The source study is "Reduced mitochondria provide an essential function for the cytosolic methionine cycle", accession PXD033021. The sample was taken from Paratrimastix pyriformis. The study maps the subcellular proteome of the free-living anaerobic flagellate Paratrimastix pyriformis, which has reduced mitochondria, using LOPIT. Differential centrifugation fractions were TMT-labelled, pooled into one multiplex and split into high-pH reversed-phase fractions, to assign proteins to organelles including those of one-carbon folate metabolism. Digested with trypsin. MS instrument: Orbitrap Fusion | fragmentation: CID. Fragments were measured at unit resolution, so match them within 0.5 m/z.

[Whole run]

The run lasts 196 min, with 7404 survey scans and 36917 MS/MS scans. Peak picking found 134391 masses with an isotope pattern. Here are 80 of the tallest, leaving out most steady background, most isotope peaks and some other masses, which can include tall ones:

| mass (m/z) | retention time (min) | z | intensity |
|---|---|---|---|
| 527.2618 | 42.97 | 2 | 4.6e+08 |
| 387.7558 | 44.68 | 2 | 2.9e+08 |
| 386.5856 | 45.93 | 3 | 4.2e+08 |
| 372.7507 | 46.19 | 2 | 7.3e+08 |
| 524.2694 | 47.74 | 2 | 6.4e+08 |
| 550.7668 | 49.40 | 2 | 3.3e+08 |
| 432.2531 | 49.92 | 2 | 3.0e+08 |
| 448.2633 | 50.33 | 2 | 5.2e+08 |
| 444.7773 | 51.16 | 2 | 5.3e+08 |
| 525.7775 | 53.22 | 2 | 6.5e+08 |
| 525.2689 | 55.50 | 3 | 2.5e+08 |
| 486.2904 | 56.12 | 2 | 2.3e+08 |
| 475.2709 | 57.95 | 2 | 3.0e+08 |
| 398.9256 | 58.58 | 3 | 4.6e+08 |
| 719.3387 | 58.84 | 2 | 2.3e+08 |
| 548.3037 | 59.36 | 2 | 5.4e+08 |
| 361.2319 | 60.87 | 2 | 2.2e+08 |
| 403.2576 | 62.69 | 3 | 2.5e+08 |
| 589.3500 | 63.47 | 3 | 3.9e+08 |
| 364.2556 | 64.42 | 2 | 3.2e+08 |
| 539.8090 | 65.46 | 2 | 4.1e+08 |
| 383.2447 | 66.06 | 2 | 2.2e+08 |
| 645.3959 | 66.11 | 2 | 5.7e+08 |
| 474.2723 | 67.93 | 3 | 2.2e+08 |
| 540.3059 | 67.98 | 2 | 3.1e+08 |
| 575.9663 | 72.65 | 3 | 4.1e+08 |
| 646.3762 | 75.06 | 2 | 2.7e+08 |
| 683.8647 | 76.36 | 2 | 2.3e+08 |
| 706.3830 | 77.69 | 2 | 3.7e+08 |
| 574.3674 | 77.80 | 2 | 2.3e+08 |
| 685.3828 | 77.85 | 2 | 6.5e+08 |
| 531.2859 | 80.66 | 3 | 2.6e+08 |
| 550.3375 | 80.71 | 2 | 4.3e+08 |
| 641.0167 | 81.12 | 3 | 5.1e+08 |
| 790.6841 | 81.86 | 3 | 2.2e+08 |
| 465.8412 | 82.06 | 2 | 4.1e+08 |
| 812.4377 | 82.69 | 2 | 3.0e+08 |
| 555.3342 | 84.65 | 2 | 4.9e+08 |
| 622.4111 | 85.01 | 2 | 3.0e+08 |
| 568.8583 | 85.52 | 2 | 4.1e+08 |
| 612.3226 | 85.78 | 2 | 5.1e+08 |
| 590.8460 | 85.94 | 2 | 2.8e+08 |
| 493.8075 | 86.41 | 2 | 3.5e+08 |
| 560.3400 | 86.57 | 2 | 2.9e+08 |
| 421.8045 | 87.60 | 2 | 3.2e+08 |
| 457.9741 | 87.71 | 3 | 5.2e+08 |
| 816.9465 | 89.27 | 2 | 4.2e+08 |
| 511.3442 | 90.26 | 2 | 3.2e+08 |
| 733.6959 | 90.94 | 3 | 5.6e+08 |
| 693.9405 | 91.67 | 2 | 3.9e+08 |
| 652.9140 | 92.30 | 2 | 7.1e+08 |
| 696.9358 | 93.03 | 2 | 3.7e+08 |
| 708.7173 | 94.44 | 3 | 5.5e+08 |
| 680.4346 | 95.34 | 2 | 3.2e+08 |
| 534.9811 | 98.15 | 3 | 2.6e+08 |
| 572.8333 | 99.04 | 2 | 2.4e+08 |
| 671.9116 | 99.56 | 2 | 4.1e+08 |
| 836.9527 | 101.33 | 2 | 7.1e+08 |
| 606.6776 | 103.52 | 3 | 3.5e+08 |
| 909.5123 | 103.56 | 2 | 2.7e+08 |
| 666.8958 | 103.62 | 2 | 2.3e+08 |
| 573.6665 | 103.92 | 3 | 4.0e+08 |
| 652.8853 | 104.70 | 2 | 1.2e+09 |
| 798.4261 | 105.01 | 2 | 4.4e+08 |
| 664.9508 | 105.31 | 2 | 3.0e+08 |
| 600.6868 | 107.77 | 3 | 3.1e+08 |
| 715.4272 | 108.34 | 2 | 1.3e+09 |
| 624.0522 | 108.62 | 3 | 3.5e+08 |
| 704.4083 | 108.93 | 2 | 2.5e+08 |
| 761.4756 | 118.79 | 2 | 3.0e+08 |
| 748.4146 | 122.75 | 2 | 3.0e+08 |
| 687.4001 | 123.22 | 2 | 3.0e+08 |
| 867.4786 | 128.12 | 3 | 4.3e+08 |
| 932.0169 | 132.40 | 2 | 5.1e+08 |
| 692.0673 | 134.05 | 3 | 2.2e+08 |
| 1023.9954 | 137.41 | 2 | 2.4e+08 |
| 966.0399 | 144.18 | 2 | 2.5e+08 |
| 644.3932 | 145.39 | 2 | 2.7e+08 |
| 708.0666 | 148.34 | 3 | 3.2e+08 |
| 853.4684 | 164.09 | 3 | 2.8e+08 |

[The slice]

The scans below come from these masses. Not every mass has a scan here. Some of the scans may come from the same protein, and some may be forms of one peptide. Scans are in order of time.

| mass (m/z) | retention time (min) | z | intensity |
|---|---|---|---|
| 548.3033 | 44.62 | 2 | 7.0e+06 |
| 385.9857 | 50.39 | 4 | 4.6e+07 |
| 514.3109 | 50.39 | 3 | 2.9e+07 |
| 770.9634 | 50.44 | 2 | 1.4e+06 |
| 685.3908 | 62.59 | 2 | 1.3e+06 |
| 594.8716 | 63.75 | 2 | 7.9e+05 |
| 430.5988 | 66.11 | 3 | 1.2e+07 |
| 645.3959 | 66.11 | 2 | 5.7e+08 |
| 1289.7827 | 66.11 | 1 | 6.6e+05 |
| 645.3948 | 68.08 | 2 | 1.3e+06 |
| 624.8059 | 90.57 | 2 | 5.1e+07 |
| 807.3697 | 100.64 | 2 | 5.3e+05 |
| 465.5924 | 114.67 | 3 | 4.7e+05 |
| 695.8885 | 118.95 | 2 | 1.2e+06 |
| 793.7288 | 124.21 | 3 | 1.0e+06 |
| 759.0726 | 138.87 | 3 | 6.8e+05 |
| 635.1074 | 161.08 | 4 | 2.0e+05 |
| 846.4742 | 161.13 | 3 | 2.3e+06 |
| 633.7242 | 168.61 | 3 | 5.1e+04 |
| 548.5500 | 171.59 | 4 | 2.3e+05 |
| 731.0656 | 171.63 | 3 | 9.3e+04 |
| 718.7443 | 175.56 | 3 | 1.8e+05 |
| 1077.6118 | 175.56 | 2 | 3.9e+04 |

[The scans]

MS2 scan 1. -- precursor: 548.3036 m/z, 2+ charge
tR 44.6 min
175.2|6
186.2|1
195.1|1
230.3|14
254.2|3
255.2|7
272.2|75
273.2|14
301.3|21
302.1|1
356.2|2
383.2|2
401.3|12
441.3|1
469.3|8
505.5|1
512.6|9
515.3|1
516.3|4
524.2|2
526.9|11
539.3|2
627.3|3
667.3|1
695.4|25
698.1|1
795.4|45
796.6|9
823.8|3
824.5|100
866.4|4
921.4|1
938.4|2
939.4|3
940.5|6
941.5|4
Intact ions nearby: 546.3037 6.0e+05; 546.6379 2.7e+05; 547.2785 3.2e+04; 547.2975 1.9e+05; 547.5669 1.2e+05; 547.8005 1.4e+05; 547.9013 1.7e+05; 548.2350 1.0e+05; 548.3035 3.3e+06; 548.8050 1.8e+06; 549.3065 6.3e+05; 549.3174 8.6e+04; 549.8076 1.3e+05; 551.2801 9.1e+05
Fragment annotation: {"y1": 175.2, "y2": 272.2, "y3": 401.3, "y5": 627.3, "y7": 795.4, "b1": 301.3, "b3": 469.3, "b5": 695.4, "b6": 824.5, "y2-H2O": 254.2, "y2-NH3": 255.2, "a3": 441.3, "prec-H2O²⁺": 539.3}
What it could be:
1. (+229.16)-APAPEEPR: very high
From: RNA-binding protein with multiple splicing 2 (PAPYR_6938, A0ABQ8UIN8)

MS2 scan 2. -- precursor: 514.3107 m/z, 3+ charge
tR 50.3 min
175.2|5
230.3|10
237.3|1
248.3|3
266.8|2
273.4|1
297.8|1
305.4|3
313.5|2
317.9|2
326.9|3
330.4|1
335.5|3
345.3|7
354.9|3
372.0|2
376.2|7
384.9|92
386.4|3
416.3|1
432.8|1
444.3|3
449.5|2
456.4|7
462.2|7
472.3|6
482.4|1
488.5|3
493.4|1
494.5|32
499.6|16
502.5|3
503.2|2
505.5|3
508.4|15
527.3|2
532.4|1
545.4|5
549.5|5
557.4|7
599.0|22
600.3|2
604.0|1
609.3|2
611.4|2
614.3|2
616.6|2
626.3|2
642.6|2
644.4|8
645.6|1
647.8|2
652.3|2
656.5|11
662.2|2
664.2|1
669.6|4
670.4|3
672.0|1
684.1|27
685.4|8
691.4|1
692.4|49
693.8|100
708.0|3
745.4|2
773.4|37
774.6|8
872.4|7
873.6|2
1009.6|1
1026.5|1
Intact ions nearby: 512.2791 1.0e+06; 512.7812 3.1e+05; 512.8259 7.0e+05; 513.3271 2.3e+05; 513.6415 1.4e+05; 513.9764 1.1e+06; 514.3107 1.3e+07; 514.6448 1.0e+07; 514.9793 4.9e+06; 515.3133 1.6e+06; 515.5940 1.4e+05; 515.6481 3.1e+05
Fragment annotation: {"y1": 175.2, "y3": 669.6, "y4²⁺": 384.9, "y7²⁺": 549.5, "y8²⁺": 599.0, "b1": 345.3, "b2": 444.3, "b3": 545.4, "b4": 644.4, "b5": 773.4, "b6": 872.4, "b7": 1009.6, "b7²⁺": 505.5, "b8²⁺": 684.1, "prec-H2O³⁺": 508.4, "b4 isotope": 645.6, "b5 isotope": 774.6, "b6 isotope": 873.6}
What it could be:
1. (+229.16)-DVTVEVHK(+229.16)R: very high
From: Protein ARV (PAPYR_5407, A0ABQ8UI20)

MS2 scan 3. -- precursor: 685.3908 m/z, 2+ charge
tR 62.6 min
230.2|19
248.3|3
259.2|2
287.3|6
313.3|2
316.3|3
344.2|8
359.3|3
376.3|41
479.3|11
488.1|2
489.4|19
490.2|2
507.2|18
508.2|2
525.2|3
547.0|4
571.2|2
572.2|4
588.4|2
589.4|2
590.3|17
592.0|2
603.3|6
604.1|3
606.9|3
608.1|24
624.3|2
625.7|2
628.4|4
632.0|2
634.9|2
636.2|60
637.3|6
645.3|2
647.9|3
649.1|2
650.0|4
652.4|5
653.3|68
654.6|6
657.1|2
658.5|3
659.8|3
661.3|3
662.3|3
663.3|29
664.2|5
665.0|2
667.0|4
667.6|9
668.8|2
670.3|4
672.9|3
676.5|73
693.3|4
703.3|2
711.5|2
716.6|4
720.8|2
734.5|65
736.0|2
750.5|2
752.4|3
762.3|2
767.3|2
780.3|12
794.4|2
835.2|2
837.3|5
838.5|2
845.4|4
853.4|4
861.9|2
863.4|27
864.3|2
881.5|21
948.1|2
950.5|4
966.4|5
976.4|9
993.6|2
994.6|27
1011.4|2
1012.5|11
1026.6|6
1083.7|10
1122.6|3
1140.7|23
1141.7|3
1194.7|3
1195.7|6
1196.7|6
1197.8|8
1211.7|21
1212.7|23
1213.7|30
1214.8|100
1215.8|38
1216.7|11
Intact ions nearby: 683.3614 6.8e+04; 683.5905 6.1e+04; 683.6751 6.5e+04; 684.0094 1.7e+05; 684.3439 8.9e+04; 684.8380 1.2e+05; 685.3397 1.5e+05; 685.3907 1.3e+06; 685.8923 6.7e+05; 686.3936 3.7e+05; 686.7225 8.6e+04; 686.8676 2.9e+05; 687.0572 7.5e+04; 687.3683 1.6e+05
Fragment annotation: {"y1": 376.3, "y2": 489.4, "y3": 590.3, "y5": 734.5, "y7": 1026.6, "y8": 1083.7, "b1": 287.3, "b2": 344.2, "b3": 507.2, "b4": 636.2, "b5": 693.3, "b6": 780.3, "b7": 881.5, "b8": 994.6, "y5-H2O": 716.6, "b8-H2O": 976.4, "a2": 316.3, "a3": 479.3, "y6 or b7-H2O": 863.4, "prec-H2O²⁺": 676.5, "y2 isotope": 490.2, "b3 isotope": 508.2, "b4 isotope": 637.3}
What it could be:
1. (+229.16)-GGYEGSTLK(+229.16): very high
From: RNA-binding protein with multiple splicing 2 (PAPYR_6938, A0ABQ8UIN8)

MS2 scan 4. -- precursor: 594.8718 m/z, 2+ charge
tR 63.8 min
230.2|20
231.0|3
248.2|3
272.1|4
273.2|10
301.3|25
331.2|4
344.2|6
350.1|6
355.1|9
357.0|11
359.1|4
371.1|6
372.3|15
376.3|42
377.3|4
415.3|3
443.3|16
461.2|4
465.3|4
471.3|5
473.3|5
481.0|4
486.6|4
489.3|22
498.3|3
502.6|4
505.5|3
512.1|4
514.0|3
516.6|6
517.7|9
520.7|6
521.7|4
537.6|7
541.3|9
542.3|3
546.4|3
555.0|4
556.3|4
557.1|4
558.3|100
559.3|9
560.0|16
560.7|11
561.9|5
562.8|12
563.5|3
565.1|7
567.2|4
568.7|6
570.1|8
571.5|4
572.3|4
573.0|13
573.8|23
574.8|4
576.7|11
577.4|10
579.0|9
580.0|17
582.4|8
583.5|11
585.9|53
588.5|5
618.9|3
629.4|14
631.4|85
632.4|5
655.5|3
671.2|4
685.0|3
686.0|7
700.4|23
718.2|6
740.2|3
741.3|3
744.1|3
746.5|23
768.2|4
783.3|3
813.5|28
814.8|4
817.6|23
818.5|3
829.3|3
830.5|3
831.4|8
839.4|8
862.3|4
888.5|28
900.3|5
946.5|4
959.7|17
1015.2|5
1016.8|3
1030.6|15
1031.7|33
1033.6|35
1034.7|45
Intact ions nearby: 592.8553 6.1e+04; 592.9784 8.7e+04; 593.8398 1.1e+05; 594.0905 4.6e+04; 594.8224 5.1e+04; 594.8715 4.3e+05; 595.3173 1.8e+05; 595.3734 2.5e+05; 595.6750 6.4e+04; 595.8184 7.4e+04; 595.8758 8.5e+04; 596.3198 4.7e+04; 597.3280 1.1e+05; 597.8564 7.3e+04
Fragment annotation: {"y1": 376.3, "y2": 489.3, "y4": 631.4, "y5": 746.5, "y6": 817.6, "y7": 888.5, "b1": 301.3, "b2": 372.3, "b3": 443.3, "b4": 558.3, "b5": 629.4, "b6": 700.4, "b7": 813.5, "y2-H2O": 471.3, "a1": 273.2, "a2": 344.2, "a3": 415.3, "prec-H2O²⁺": 585.9, "y1 isotope": 377.3, "b4 isotope": 559.3, "y4 isotope": 632.4, "y6 isotope": 818.5}
What it could be:
1. (+229.16)-AAADAALK(+229.16): very high
From: Protein ARV (PAPYR_5407, A0ABQ8UI20)

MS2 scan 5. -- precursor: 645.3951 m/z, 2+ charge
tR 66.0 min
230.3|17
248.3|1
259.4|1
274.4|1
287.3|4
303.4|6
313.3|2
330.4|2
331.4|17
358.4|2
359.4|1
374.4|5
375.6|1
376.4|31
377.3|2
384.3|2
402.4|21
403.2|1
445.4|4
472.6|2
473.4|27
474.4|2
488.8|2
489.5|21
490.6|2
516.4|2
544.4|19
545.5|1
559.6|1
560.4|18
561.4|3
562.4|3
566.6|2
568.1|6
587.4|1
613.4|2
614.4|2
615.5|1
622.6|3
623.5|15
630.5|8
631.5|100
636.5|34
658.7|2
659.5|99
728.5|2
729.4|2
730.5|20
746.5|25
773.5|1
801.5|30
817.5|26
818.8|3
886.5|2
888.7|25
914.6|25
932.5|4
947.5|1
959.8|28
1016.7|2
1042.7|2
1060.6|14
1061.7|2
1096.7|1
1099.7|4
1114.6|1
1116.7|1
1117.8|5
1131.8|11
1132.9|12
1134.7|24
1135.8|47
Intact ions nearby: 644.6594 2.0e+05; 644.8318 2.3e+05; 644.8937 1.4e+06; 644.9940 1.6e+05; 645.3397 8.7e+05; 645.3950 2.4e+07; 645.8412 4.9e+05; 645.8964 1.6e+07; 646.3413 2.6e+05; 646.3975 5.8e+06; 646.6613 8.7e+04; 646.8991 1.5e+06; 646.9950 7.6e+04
Against scan 4, the neutral mass is about 101.05 Da heavier. Shared peaks include that scan's y1, y2, y4, y5, y6 and y7. Shifted by that mass: scan 4's b1 to 402.4 (b2 here), b2 to 473.4 (b3 here), b3 to 544.4 (b4 here), b4 to 659.5 (b5 here), b5 to 730.5 (b6 here).
Fragment annotation: {"y1": 376.4, "y2": 489.5, "y3": 560.4, "y4": 631.5, "y5": 746.5, "y6": 817.5, "y7": 888.7, "y8": 959.8, "b1": 331.4, "b2": 402.4, "b3": 473.4, "b4": 544.4, "b5": 659.5, "b6": 730.5, "b7": 801.5, "b8": 914.6, "y1-H2O": 358.4, "b2-H2O": 384.3, "a1": 303.4, "a2": 374.4, "a3": 445.4, "a4": 516.4, "prec-H2O²⁺": 636.5, "y1 isotope": 377.3, "b2 isotope": 403.2, "b3 isotope": 474.4, "y2 isotope": 490.6, "b4 isotope": 545.5, "y3 isotope": 561.4}
What it could be:
1. (+229.16)-TAAADAALK(+229.16): very high
From: Protein ARV (PAPYR_5407, A0ABQ8UI20)

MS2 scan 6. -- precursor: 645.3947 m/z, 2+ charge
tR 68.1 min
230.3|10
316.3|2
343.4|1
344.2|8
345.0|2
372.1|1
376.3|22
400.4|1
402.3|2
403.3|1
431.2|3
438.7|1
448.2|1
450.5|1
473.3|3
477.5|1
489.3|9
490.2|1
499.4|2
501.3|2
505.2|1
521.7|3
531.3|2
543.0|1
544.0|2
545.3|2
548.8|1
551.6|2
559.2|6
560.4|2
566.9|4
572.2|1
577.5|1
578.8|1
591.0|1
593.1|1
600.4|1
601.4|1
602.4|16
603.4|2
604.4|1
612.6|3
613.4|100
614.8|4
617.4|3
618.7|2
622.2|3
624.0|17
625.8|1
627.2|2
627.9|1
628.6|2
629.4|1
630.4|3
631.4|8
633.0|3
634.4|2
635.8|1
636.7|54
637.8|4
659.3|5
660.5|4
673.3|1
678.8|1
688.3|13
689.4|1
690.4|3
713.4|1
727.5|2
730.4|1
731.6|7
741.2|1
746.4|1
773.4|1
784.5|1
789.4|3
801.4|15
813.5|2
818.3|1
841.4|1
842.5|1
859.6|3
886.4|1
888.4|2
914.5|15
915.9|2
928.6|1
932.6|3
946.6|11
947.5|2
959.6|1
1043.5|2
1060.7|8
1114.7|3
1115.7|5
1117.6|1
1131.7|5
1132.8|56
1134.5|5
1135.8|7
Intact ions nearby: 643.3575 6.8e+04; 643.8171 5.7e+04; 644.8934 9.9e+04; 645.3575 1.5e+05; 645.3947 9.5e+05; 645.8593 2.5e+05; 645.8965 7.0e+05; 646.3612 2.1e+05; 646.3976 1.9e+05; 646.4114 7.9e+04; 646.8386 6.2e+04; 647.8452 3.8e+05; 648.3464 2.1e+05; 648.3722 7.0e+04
The same precursor as scan 5, but 2 min later. Shared peaks include that scan's b5, b7, b8, y1, y2, y3, y4 and y7.
Fragment annotation: {"y1": 376.3, "y2": 489.3, "y3": 560.4, "y4": 631.4, "y7": 888.4, "b3": 473.3, "b5": 659.3, "b7": 801.4, "b8": 914.5, "y4-H2O": 613.4, "prec-H2O²⁺": 636.7, "y2 isotope": 490.2}
What it could be:
1. (+229.16)-TAAADAALK(+229.16): very high
From: Protein ARV (PAPYR_5407, A0ABQ8UI20)

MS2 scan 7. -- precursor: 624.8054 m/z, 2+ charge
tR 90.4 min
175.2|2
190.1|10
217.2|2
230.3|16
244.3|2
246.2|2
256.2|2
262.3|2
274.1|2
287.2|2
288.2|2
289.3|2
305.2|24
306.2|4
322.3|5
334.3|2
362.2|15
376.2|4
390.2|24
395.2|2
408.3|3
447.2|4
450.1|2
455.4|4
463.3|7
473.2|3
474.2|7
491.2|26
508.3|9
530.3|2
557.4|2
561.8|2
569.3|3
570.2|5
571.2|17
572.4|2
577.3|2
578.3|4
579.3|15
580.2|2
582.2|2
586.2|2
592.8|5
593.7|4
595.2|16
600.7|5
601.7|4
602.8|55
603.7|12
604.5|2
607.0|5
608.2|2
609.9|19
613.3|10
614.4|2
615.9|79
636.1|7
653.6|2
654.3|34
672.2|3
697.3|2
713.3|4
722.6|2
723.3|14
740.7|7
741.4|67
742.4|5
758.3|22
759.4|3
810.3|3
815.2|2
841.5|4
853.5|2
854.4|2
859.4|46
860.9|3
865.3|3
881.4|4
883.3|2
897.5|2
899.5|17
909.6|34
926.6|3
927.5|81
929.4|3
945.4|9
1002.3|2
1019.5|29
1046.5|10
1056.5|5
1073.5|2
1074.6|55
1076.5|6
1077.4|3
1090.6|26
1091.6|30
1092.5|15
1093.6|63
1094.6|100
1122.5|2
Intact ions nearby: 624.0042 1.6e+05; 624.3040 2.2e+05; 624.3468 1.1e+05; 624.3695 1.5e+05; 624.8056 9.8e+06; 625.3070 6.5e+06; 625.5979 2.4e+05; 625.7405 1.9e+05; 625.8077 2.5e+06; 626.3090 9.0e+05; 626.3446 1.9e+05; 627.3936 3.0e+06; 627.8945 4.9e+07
Fragment annotation: {"y2": 322.3, "y3": 508.3, "y4": 595.2, "y5": 758.3, "y6": 859.4, "b1": 390.2, "b2": 491.2, "b3": 654.3, "b4": 741.4, "b5": 927.5, "b6": 1074.6, "y2-NH3": 305.2, "y4-H2O": 577.3, "y4-NH3": 578.3, "y6-H2O": 841.5, "b2-H2O": 473.2, "b4-H2O": 723.3, "b6-H2O": 1056.5, "a1": 362.2, "a2": 463.3, "a4": 713.3, "a5": 899.5, "a6": 1046.5, "prec-H2O²⁺": 615.9, "b4 isotope": 742.4, "y5 isotope": 759.4}
What it could be:
1. (+229.16)-C(+57.02)TYSWFR: very high
From: Protein ARV (PAPYR_5407, A0ABQ8UI20)

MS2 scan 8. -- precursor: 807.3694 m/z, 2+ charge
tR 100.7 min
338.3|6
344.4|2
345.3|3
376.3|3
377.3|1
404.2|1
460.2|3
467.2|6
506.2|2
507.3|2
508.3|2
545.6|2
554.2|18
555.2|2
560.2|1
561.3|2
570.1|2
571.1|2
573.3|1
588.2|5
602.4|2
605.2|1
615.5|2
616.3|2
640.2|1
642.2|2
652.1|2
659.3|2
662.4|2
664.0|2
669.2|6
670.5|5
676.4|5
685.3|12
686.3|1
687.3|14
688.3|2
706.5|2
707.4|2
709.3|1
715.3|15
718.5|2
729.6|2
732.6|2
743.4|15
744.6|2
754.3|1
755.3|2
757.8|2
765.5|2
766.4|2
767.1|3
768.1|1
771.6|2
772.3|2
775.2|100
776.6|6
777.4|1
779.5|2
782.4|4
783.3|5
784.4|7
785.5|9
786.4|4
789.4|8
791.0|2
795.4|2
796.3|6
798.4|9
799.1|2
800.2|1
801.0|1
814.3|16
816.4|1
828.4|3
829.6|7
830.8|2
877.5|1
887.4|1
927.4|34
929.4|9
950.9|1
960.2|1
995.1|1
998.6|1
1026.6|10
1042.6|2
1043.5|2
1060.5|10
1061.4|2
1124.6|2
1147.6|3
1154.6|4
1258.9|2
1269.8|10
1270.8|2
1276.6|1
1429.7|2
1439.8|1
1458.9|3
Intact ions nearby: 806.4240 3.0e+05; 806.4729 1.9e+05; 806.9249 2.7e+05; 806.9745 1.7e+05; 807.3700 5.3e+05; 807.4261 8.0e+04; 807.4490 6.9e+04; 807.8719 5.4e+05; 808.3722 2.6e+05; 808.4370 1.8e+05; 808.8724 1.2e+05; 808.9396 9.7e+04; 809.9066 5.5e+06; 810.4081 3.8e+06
Fragment annotation: {"y2": 338.3, "y3": 467.2, "y4": 554.2, "y5": 685.3, "y6": 814.3, "y7": 927.4, "y8": 1026.6, "y9": 1154.6, "y11": 1429.7, "y11²⁺": 715.3, "b3": 345.3, "b4": 460.2, "b5": 588.2, "b6": 687.3, "b8": 929.4, "b9": 1060.5, "b10": 1147.6, "y6-H2O": 796.3, "b7-H2O": 782.4, "b7-NH3": 783.3, "b9-NH3": 1043.5, "prec-H2O²⁺": 798.4, "y4 isotope": 555.2, "y5 isotope": 686.3, "b6 isotope": 688.3, "b9 isotope": 1061.4}
What it could be:
1. ALC(+57.02)DQVIEMSEYR: very high
From: Nucleolar protein 58 (PAPYR_4660, A0ABQ8URK7)

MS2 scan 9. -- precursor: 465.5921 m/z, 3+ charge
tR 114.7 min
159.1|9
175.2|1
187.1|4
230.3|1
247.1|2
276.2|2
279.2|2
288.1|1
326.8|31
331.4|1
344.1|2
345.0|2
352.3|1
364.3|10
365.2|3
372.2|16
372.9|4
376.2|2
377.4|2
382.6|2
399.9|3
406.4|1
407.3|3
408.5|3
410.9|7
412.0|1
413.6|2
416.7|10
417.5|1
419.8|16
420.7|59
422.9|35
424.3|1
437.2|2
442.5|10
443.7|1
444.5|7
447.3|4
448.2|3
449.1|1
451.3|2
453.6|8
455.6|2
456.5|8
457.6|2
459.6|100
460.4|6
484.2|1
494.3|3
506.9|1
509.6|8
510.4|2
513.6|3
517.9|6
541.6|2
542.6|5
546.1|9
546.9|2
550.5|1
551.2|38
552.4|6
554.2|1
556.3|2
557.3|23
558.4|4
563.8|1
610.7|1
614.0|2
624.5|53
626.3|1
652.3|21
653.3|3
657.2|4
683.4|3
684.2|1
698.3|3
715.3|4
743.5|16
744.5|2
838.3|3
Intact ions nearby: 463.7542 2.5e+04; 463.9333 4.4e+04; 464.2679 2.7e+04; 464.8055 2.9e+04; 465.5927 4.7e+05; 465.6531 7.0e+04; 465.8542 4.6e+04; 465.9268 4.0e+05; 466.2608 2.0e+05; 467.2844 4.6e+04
Fragment annotation: {"y3": 494.3, "y4": 551.2, "y5": 652.3, "y5²⁺": 326.8, "y6²⁺": 419.8, "b3": 557.3, "b4": 743.5, "b4²⁺": 372.2, "b5²⁺": 422.9, "b6²⁺": 451.3, "b6-H2O²⁺": 442.5, "prec-H2O³⁺": 459.6, "imm(W)": 159.1, "b3 isotope": 558.4, "y5 isotope": 653.3, "b4 isotope": 744.5}
What it could be:
1. (+229.16)-TILWTGEW(+3.99)R: high
From: Protein ARV (PAPYR_5407, A0ABQ8UI20)

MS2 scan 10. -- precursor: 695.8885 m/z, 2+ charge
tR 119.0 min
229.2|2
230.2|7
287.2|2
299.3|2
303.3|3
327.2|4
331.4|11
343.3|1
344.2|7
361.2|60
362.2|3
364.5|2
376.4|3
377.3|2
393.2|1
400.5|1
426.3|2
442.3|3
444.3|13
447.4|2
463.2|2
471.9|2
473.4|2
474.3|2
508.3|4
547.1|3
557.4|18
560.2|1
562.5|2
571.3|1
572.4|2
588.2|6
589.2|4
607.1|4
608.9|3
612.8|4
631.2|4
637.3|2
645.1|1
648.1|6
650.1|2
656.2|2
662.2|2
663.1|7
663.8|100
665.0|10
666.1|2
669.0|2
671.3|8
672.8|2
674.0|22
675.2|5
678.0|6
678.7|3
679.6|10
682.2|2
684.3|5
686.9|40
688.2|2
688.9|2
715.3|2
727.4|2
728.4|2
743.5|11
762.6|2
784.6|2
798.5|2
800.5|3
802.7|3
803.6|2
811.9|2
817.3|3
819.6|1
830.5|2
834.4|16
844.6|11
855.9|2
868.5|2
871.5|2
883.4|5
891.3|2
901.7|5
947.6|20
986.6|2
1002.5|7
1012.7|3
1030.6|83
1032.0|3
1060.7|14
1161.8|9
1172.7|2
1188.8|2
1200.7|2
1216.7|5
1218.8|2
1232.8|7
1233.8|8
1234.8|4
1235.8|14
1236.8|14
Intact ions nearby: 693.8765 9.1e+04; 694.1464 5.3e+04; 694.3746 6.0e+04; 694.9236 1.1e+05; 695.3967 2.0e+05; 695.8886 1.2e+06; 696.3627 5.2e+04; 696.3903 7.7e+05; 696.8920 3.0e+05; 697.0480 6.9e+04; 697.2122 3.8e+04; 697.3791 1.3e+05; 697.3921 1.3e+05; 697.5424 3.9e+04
Fragment annotation: {"y2": 361.2, "y6": 834.4, "y7": 947.6, "y8": 1060.7, "b1": 331.4, "b2": 444.3, "b3": 557.4, "b4": 743.5, "b5": 844.6, "b6": 901.7, "b7": 1030.6, "b8": 1216.7, "y2-NH3": 344.2, "b7-H2O": 1012.7, "a1": 303.3, "prec-H2O²⁺": 686.9, "y2 isotope": 362.2}
What it could be:
1. (+229.16)-TILWTGEWR: very high
From: Protein ARV (PAPYR_5407, A0ABQ8UI20)

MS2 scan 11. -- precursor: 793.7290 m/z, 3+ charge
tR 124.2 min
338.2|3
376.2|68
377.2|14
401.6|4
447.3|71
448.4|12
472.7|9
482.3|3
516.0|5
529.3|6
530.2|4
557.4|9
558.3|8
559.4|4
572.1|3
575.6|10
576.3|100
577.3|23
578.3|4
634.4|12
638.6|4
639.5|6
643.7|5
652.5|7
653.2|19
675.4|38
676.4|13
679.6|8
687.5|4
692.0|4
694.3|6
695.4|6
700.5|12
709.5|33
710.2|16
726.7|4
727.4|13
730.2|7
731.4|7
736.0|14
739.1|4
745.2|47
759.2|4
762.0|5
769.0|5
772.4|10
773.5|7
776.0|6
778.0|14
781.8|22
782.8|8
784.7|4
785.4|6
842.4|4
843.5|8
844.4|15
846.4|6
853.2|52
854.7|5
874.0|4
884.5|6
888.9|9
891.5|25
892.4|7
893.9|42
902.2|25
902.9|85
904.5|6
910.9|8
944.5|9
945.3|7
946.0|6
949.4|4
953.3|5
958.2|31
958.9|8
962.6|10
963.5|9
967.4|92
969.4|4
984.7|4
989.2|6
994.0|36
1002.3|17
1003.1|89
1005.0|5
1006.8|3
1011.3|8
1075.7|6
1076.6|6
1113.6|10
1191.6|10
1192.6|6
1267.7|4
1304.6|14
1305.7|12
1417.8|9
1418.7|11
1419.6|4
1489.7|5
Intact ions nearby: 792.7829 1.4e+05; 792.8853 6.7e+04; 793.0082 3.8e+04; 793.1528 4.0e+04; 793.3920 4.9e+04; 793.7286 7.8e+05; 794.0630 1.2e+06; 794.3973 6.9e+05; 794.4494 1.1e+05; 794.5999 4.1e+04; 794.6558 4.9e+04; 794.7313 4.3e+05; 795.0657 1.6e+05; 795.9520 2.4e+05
Fragment annotation: {"y1": 376.2, "y2": 447.3, "y3": 576.3, "y4": 675.4, "y4²⁺": 338.2, "y6": 891.5, "y7": 962.6, "y8": 1075.7, "y16²⁺": 984.7, "b6": 727.4, "b7": 842.4, "b9": 1076.6, "b10": 1191.6, "b11": 1304.6, "b11²⁺": 653.2, "b12²⁺": 709.5, "b13²⁺": 745.2, "b15²⁺": 853.2, "b17²⁺": 967.4, "b18²⁺": 1002.3, "y5-H2O": 772.4, "y7-H2O": 944.5, "b12-H2O²⁺": 700.5, "b13-H2O²⁺": 736.0, "b17-H2O²⁺": 958.2, "b16-H2O²⁺ or b16-NH3²⁺": 893.9, "y1 isotope": 377.2, "y2 isotope": 448.4, "y3 isotope": 577.3, "y4 isotope": 676.4, "y6 isotope": 892.4, "y7-H2O isotope": 945.3, "b10 isotope": 1192.6, "b11 isotope": 1305.7}
What it could be:
1. HNC(+57.02)LTTDFSDILATDVEAK(+229.16): very high
From: Nucleolar protein 58 (PAPYR_4660, A0ABQ8URK7)

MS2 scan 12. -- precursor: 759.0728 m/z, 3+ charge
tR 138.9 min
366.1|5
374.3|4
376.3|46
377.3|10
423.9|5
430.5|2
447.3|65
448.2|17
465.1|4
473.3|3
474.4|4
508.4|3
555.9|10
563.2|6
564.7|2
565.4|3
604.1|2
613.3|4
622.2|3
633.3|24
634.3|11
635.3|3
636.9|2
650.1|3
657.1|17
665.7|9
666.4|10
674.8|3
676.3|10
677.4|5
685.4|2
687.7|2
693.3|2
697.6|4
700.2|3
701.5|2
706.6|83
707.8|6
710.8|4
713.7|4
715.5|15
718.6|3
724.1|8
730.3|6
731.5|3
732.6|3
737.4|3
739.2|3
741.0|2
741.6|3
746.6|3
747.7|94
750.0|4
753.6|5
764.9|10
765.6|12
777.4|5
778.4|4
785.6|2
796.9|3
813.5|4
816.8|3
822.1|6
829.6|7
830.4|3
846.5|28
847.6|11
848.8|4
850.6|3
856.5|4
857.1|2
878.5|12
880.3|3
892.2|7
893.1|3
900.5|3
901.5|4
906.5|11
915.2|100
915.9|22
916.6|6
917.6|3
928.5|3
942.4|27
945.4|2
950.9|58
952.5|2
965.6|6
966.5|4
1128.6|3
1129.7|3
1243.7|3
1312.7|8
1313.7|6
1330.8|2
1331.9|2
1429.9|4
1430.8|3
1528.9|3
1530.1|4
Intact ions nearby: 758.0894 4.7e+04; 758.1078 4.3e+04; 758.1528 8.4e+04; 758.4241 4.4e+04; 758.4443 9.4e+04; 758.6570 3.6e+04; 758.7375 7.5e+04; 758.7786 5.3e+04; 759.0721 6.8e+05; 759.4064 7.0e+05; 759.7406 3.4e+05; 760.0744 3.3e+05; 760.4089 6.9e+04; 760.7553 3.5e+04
Fragment annotation: no ion series assigned
What it could be: no confident match

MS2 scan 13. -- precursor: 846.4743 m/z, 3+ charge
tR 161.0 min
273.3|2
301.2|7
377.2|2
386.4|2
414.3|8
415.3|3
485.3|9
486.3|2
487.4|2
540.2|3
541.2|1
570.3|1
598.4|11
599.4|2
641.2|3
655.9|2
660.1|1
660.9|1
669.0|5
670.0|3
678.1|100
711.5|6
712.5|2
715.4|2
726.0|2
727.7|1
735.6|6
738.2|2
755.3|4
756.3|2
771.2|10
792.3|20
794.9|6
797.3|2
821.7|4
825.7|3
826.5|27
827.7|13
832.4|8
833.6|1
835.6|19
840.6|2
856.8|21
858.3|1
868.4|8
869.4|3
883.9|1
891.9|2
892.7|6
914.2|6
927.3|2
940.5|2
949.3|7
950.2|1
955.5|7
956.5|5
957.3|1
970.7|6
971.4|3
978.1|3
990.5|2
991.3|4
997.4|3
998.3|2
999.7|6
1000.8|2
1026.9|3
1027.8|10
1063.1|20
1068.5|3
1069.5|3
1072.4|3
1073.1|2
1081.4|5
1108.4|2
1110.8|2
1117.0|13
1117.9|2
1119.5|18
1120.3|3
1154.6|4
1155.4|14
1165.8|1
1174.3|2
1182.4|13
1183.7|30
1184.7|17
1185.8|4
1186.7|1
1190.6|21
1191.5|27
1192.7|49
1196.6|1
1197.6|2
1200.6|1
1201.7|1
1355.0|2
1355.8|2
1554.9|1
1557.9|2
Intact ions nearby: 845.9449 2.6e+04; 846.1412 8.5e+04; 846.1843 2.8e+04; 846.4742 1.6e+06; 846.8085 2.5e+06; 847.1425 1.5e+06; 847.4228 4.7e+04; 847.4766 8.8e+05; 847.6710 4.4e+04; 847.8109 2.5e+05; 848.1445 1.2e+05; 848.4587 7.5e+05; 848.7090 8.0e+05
Fragment annotation: {"y4": 540.2, "y5": 641.2, "y6": 755.3, "y7": 868.4, "y8": 997.4, "y9²⁺": 678.1, "y10²⁺": 735.6, "y11²⁺": 792.3, "y12²⁺": 856.8, "y14²⁺": 970.7, "y16²⁺": 1063.1, "y17²⁺": 1119.5, "b1": 301.2, "b2": 414.3, "b3": 485.3, "b4": 598.4, "b5": 711.5, "b6": 826.5, "b7": 955.5, "b9": 1183.7, "b10²⁺": 771.2, "b11²⁺": 835.6, "b14²⁺": 999.7, "b16²⁺": 1117.0, "b17²⁺": 1182.4, "y9-H2O²⁺": 669.0, "b2 isotope": 415.3, "b3 isotope": 486.3, "y4 isotope": 541.2, "b4 isotope": 599.4, "b5 isotope": 712.5, "y6 isotope": 756.3, "y7 isotope": 869.4, "b7 isotope": 956.5, "y8 isotope": 998.3, "b9 isotope": 1184.7}
What it could be:
1. (+229.16)-AIALLDELDK(+229.16)ELNTYAMR: very high
From: Nucleolar protein 58 (PAPYR_4660, A0ABQ8URK7)

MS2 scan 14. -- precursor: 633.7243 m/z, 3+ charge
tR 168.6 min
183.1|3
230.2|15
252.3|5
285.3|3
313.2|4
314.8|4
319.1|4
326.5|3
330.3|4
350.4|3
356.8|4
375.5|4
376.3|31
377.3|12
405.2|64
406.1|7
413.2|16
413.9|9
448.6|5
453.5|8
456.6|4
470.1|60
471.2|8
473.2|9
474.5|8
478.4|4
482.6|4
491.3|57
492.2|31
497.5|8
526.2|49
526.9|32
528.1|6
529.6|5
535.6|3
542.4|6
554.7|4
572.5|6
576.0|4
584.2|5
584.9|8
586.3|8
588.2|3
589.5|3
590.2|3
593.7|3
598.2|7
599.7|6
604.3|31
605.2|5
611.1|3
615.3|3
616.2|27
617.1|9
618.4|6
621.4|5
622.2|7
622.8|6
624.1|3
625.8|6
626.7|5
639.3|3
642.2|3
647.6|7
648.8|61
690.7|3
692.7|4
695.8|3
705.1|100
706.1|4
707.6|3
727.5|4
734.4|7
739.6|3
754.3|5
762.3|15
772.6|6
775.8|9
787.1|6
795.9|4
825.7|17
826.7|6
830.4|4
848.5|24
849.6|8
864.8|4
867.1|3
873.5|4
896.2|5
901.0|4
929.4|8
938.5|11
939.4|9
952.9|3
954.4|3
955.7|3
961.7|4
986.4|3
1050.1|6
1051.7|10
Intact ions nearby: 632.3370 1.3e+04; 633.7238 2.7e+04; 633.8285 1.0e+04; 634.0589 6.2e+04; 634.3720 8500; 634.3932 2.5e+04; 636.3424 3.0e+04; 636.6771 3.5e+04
Fragment annotation: {"y1": 376.3, "y2": 491.3, "y3": 604.3, "y5": 848.5, "y6": 961.7, "b6": 825.7, "b6²⁺": 413.2, "b7": 938.5, "b7²⁺": 470.1, "b8": 1051.7, "b8²⁺": 526.2, "b10²⁺": 648.8, "b11²⁺": 705.1, "b12²⁺": 762.3, "a3": 542.4, "y2-H2O or y6-NH3²⁺": 473.2, "y3 isotope": 605.2, "b6 isotope": 826.7, "y5 isotope": 849.6}
What it could be:
1. (+229.16)-IVQAIALLDELDK(+229.16): very high
From: Nucleolar protein 58 (PAPYR_4660, A0ABQ8URK7)

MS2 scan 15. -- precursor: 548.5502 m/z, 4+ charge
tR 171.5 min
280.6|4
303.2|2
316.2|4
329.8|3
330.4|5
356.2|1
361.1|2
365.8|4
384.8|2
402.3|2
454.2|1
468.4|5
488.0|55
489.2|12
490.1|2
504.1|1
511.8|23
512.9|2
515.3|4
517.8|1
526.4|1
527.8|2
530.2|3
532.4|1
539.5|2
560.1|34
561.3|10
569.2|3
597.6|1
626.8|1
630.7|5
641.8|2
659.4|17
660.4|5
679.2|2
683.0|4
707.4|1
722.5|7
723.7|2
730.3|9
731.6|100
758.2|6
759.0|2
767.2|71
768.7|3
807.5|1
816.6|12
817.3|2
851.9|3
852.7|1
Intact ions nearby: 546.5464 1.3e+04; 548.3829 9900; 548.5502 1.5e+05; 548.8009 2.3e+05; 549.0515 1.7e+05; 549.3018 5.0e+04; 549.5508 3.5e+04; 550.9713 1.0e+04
Fragment annotation: {"y5": 515.3, "y11²⁺": 569.2, "y13²⁺": 683.0, "y14²⁺": 731.6, "y15²⁺": 767.2, "y16²⁺": 816.6, "y17²⁺": 851.9, "b1": 361.1, "b3": 560.1, "b4": 659.4, "b5": 730.3, "b3 isotope": 561.3, "b4 isotope": 660.4}
What it could be:
1. (+229.16)-MQAVAPNLSVLVGELVGAR with a calcium ion in place of two protons (+37.947 Da) (unlocalised): high
From: Nucleolar protein 58 (PAPYR_4660, A0ABQ8URK7)

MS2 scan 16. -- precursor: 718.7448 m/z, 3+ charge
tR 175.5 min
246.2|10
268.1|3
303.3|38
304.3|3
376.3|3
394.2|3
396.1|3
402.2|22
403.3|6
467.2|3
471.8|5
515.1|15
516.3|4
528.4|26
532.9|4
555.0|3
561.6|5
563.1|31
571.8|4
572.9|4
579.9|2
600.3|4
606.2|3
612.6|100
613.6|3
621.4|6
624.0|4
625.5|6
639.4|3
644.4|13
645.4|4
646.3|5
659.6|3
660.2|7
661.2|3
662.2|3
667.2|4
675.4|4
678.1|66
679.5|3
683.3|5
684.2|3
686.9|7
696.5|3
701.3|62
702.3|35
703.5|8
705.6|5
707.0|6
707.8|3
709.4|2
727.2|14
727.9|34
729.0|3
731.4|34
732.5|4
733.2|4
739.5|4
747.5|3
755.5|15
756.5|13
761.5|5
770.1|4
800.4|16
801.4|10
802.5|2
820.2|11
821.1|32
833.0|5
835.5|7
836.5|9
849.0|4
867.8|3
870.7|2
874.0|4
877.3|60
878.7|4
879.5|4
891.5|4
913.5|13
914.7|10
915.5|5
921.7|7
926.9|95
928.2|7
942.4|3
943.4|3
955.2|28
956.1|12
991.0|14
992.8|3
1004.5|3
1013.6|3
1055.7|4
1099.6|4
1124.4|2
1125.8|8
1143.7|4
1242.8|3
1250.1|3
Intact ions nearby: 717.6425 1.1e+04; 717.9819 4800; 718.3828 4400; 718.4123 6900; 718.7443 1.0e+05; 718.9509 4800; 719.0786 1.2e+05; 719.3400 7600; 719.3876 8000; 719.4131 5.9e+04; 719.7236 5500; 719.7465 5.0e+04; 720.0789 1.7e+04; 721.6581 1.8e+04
Fragment annotation: {"y2": 246.2, "y3": 303.3, "y4": 402.2, "y5": 515.1, "y6": 644.4, "y7": 701.3, "y8": 800.4, "y9": 913.5, "y11": 1099.6, "y17²⁺": 833.0, "b5": 731.4, "b7": 942.4, "b8²⁺": 528.4, "b11²⁺": 678.1, "b12²⁺": 727.9, "b14²⁺": 820.2, "b15²⁺": 877.3, "b16²⁺": 926.9, "b17²⁺": 955.2, "b18²⁺": 991.0, "b9-H2O²⁺": 563.1, "b10-H2O²⁺": 612.6, "y4 isotope": 403.3, "y5 isotope": 516.3, "y6 isotope": 645.4, "y7 isotope": 702.3, "b5 isotope": 732.5, "y8 isotope": 801.4, "y9 isotope": 914.7}
What it could be:
1. (+229.16)-MQ(+0.98)AVAPNLSVLVGELVGAR: high
From: Nucleolar protein 58 (PAPYR_4660, A0ABQ8URK7)

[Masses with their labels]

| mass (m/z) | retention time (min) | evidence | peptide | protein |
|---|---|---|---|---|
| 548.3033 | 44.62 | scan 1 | (+229.16)-APAPEEPR | RNA-binding protein with multiple splicing 2 (A0ABQ8UIN8) |
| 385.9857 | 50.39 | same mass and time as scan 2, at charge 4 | (+229.16)-DVTVEVHK(+229.16)R | Protein ARV (A0ABQ8UI20) |
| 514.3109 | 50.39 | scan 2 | (+229.16)-DVTVEVHK(+229.16)R | Protein ARV (A0ABQ8UI20) |
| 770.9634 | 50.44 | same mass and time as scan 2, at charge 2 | (+229.16)-DVTVEVHK(+229.16)R | Protein ARV (A0ABQ8UI20) |
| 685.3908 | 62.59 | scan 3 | (+229.16)-GGYEGSTLK(+229.16) | RNA-binding protein with multiple splicing 2 (A0ABQ8UIN8) |
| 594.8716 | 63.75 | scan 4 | (+229.16)-AAADAALK(+229.16) | Protein ARV (A0ABQ8UI20) |
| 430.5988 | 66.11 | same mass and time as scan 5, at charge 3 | (+229.16)-TAAADAALK(+229.16) | Protein ARV (A0ABQ8UI20) |
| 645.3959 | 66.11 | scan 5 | (+229.16)-TAAADAALK(+229.16) | Protein ARV (A0ABQ8UI20) |
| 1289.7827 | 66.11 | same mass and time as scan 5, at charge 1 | (+229.16)-TAAADAALK(+229.16) | Protein ARV (A0ABQ8UI20) |
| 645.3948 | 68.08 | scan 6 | (+229.16)-TAAADAALK(+229.16) | Protein ARV (A0ABQ8UI20) |
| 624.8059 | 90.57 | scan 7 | (+229.16)-C(+57.02)TYSWFR | Protein ARV (A0ABQ8UI20) |
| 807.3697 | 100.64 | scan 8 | ALC(+57.02)DQVIEMSEYR | Nucleolar protein 58 (A0ABQ8URK7) |
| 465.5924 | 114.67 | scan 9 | (+229.16)-TILWTGEW(+3.99)R | Protein ARV (A0ABQ8UI20) |
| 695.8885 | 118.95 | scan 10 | (+229.16)-TILWTGEWR | Protein ARV (A0ABQ8UI20) |
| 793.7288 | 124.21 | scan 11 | HNC(+57.02)LTTDFSDILATDVEAK(+229.16) | Nucleolar protein 58 (A0ABQ8URK7) |
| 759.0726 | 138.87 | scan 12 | unknown | - |
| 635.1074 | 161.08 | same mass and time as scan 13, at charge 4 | (+229.16)-AIALLDELDK(+229.16)ELNTYAMR | Nucleolar protein 58 (A0ABQ8URK7) |
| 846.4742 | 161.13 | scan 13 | (+229.16)-AIALLDELDK(+229.16)ELNTYAMR | Nucleolar protein 58 (A0ABQ8URK7) |
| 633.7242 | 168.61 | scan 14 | (+229.16)-IVQAIALLDELDK(+229.16) | Nucleolar protein 58 (A0ABQ8URK7) |
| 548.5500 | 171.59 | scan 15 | (+229.16)-MQAVAPNLSVLVGELVGAR plus a calcium ion in place of two protons (+37.947 Da), site not determined | Nucleolar protein 58 (A0ABQ8URK7) |
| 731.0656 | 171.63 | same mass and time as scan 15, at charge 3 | (+229.16)-MQAVAPNLSVLVGELVGAR plus a calcium ion in place of two protons (+37.947 Da), site not determined | Nucleolar protein 58 (A0ABQ8URK7) |
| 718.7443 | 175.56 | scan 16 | (+229.16)-MQ(+0.98)AVAPNLSVLVGELVGAR | Nucleolar protein 58 (A0ABQ8URK7) |
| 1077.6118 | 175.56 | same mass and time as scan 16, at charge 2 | (+229.16)-MQ(+0.98)AVAPNLSVLVGELVGAR | Nucleolar protein 58 (A0ABQ8URK7) |

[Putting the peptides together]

- Scans 1 and 3: 2 peptides of RNA-binding protein with multiple splicing 2 (PAPYR_6938, A0ABQ8UIN8). These scans cover residues 54-62 and 171-178 of its 277 residues.
- Scans 2, 4, 5, 6, 7, 9 and 10: 5 peptides of Protein ARV (PAPYR_5407, A0ABQ8UI20). These scans cover residues 372-378, 414-422, 428-436 and 467-475 of its 508 residues.
- Scans 8, 11, 13, 14, 15 and 16: 5 peptides of Nucleolar protein 58 (PAPYR_4660, A0ABQ8URK7). These scans cover residues 156-176, 209-227, 250-262 and 273-291 of its 445 residues.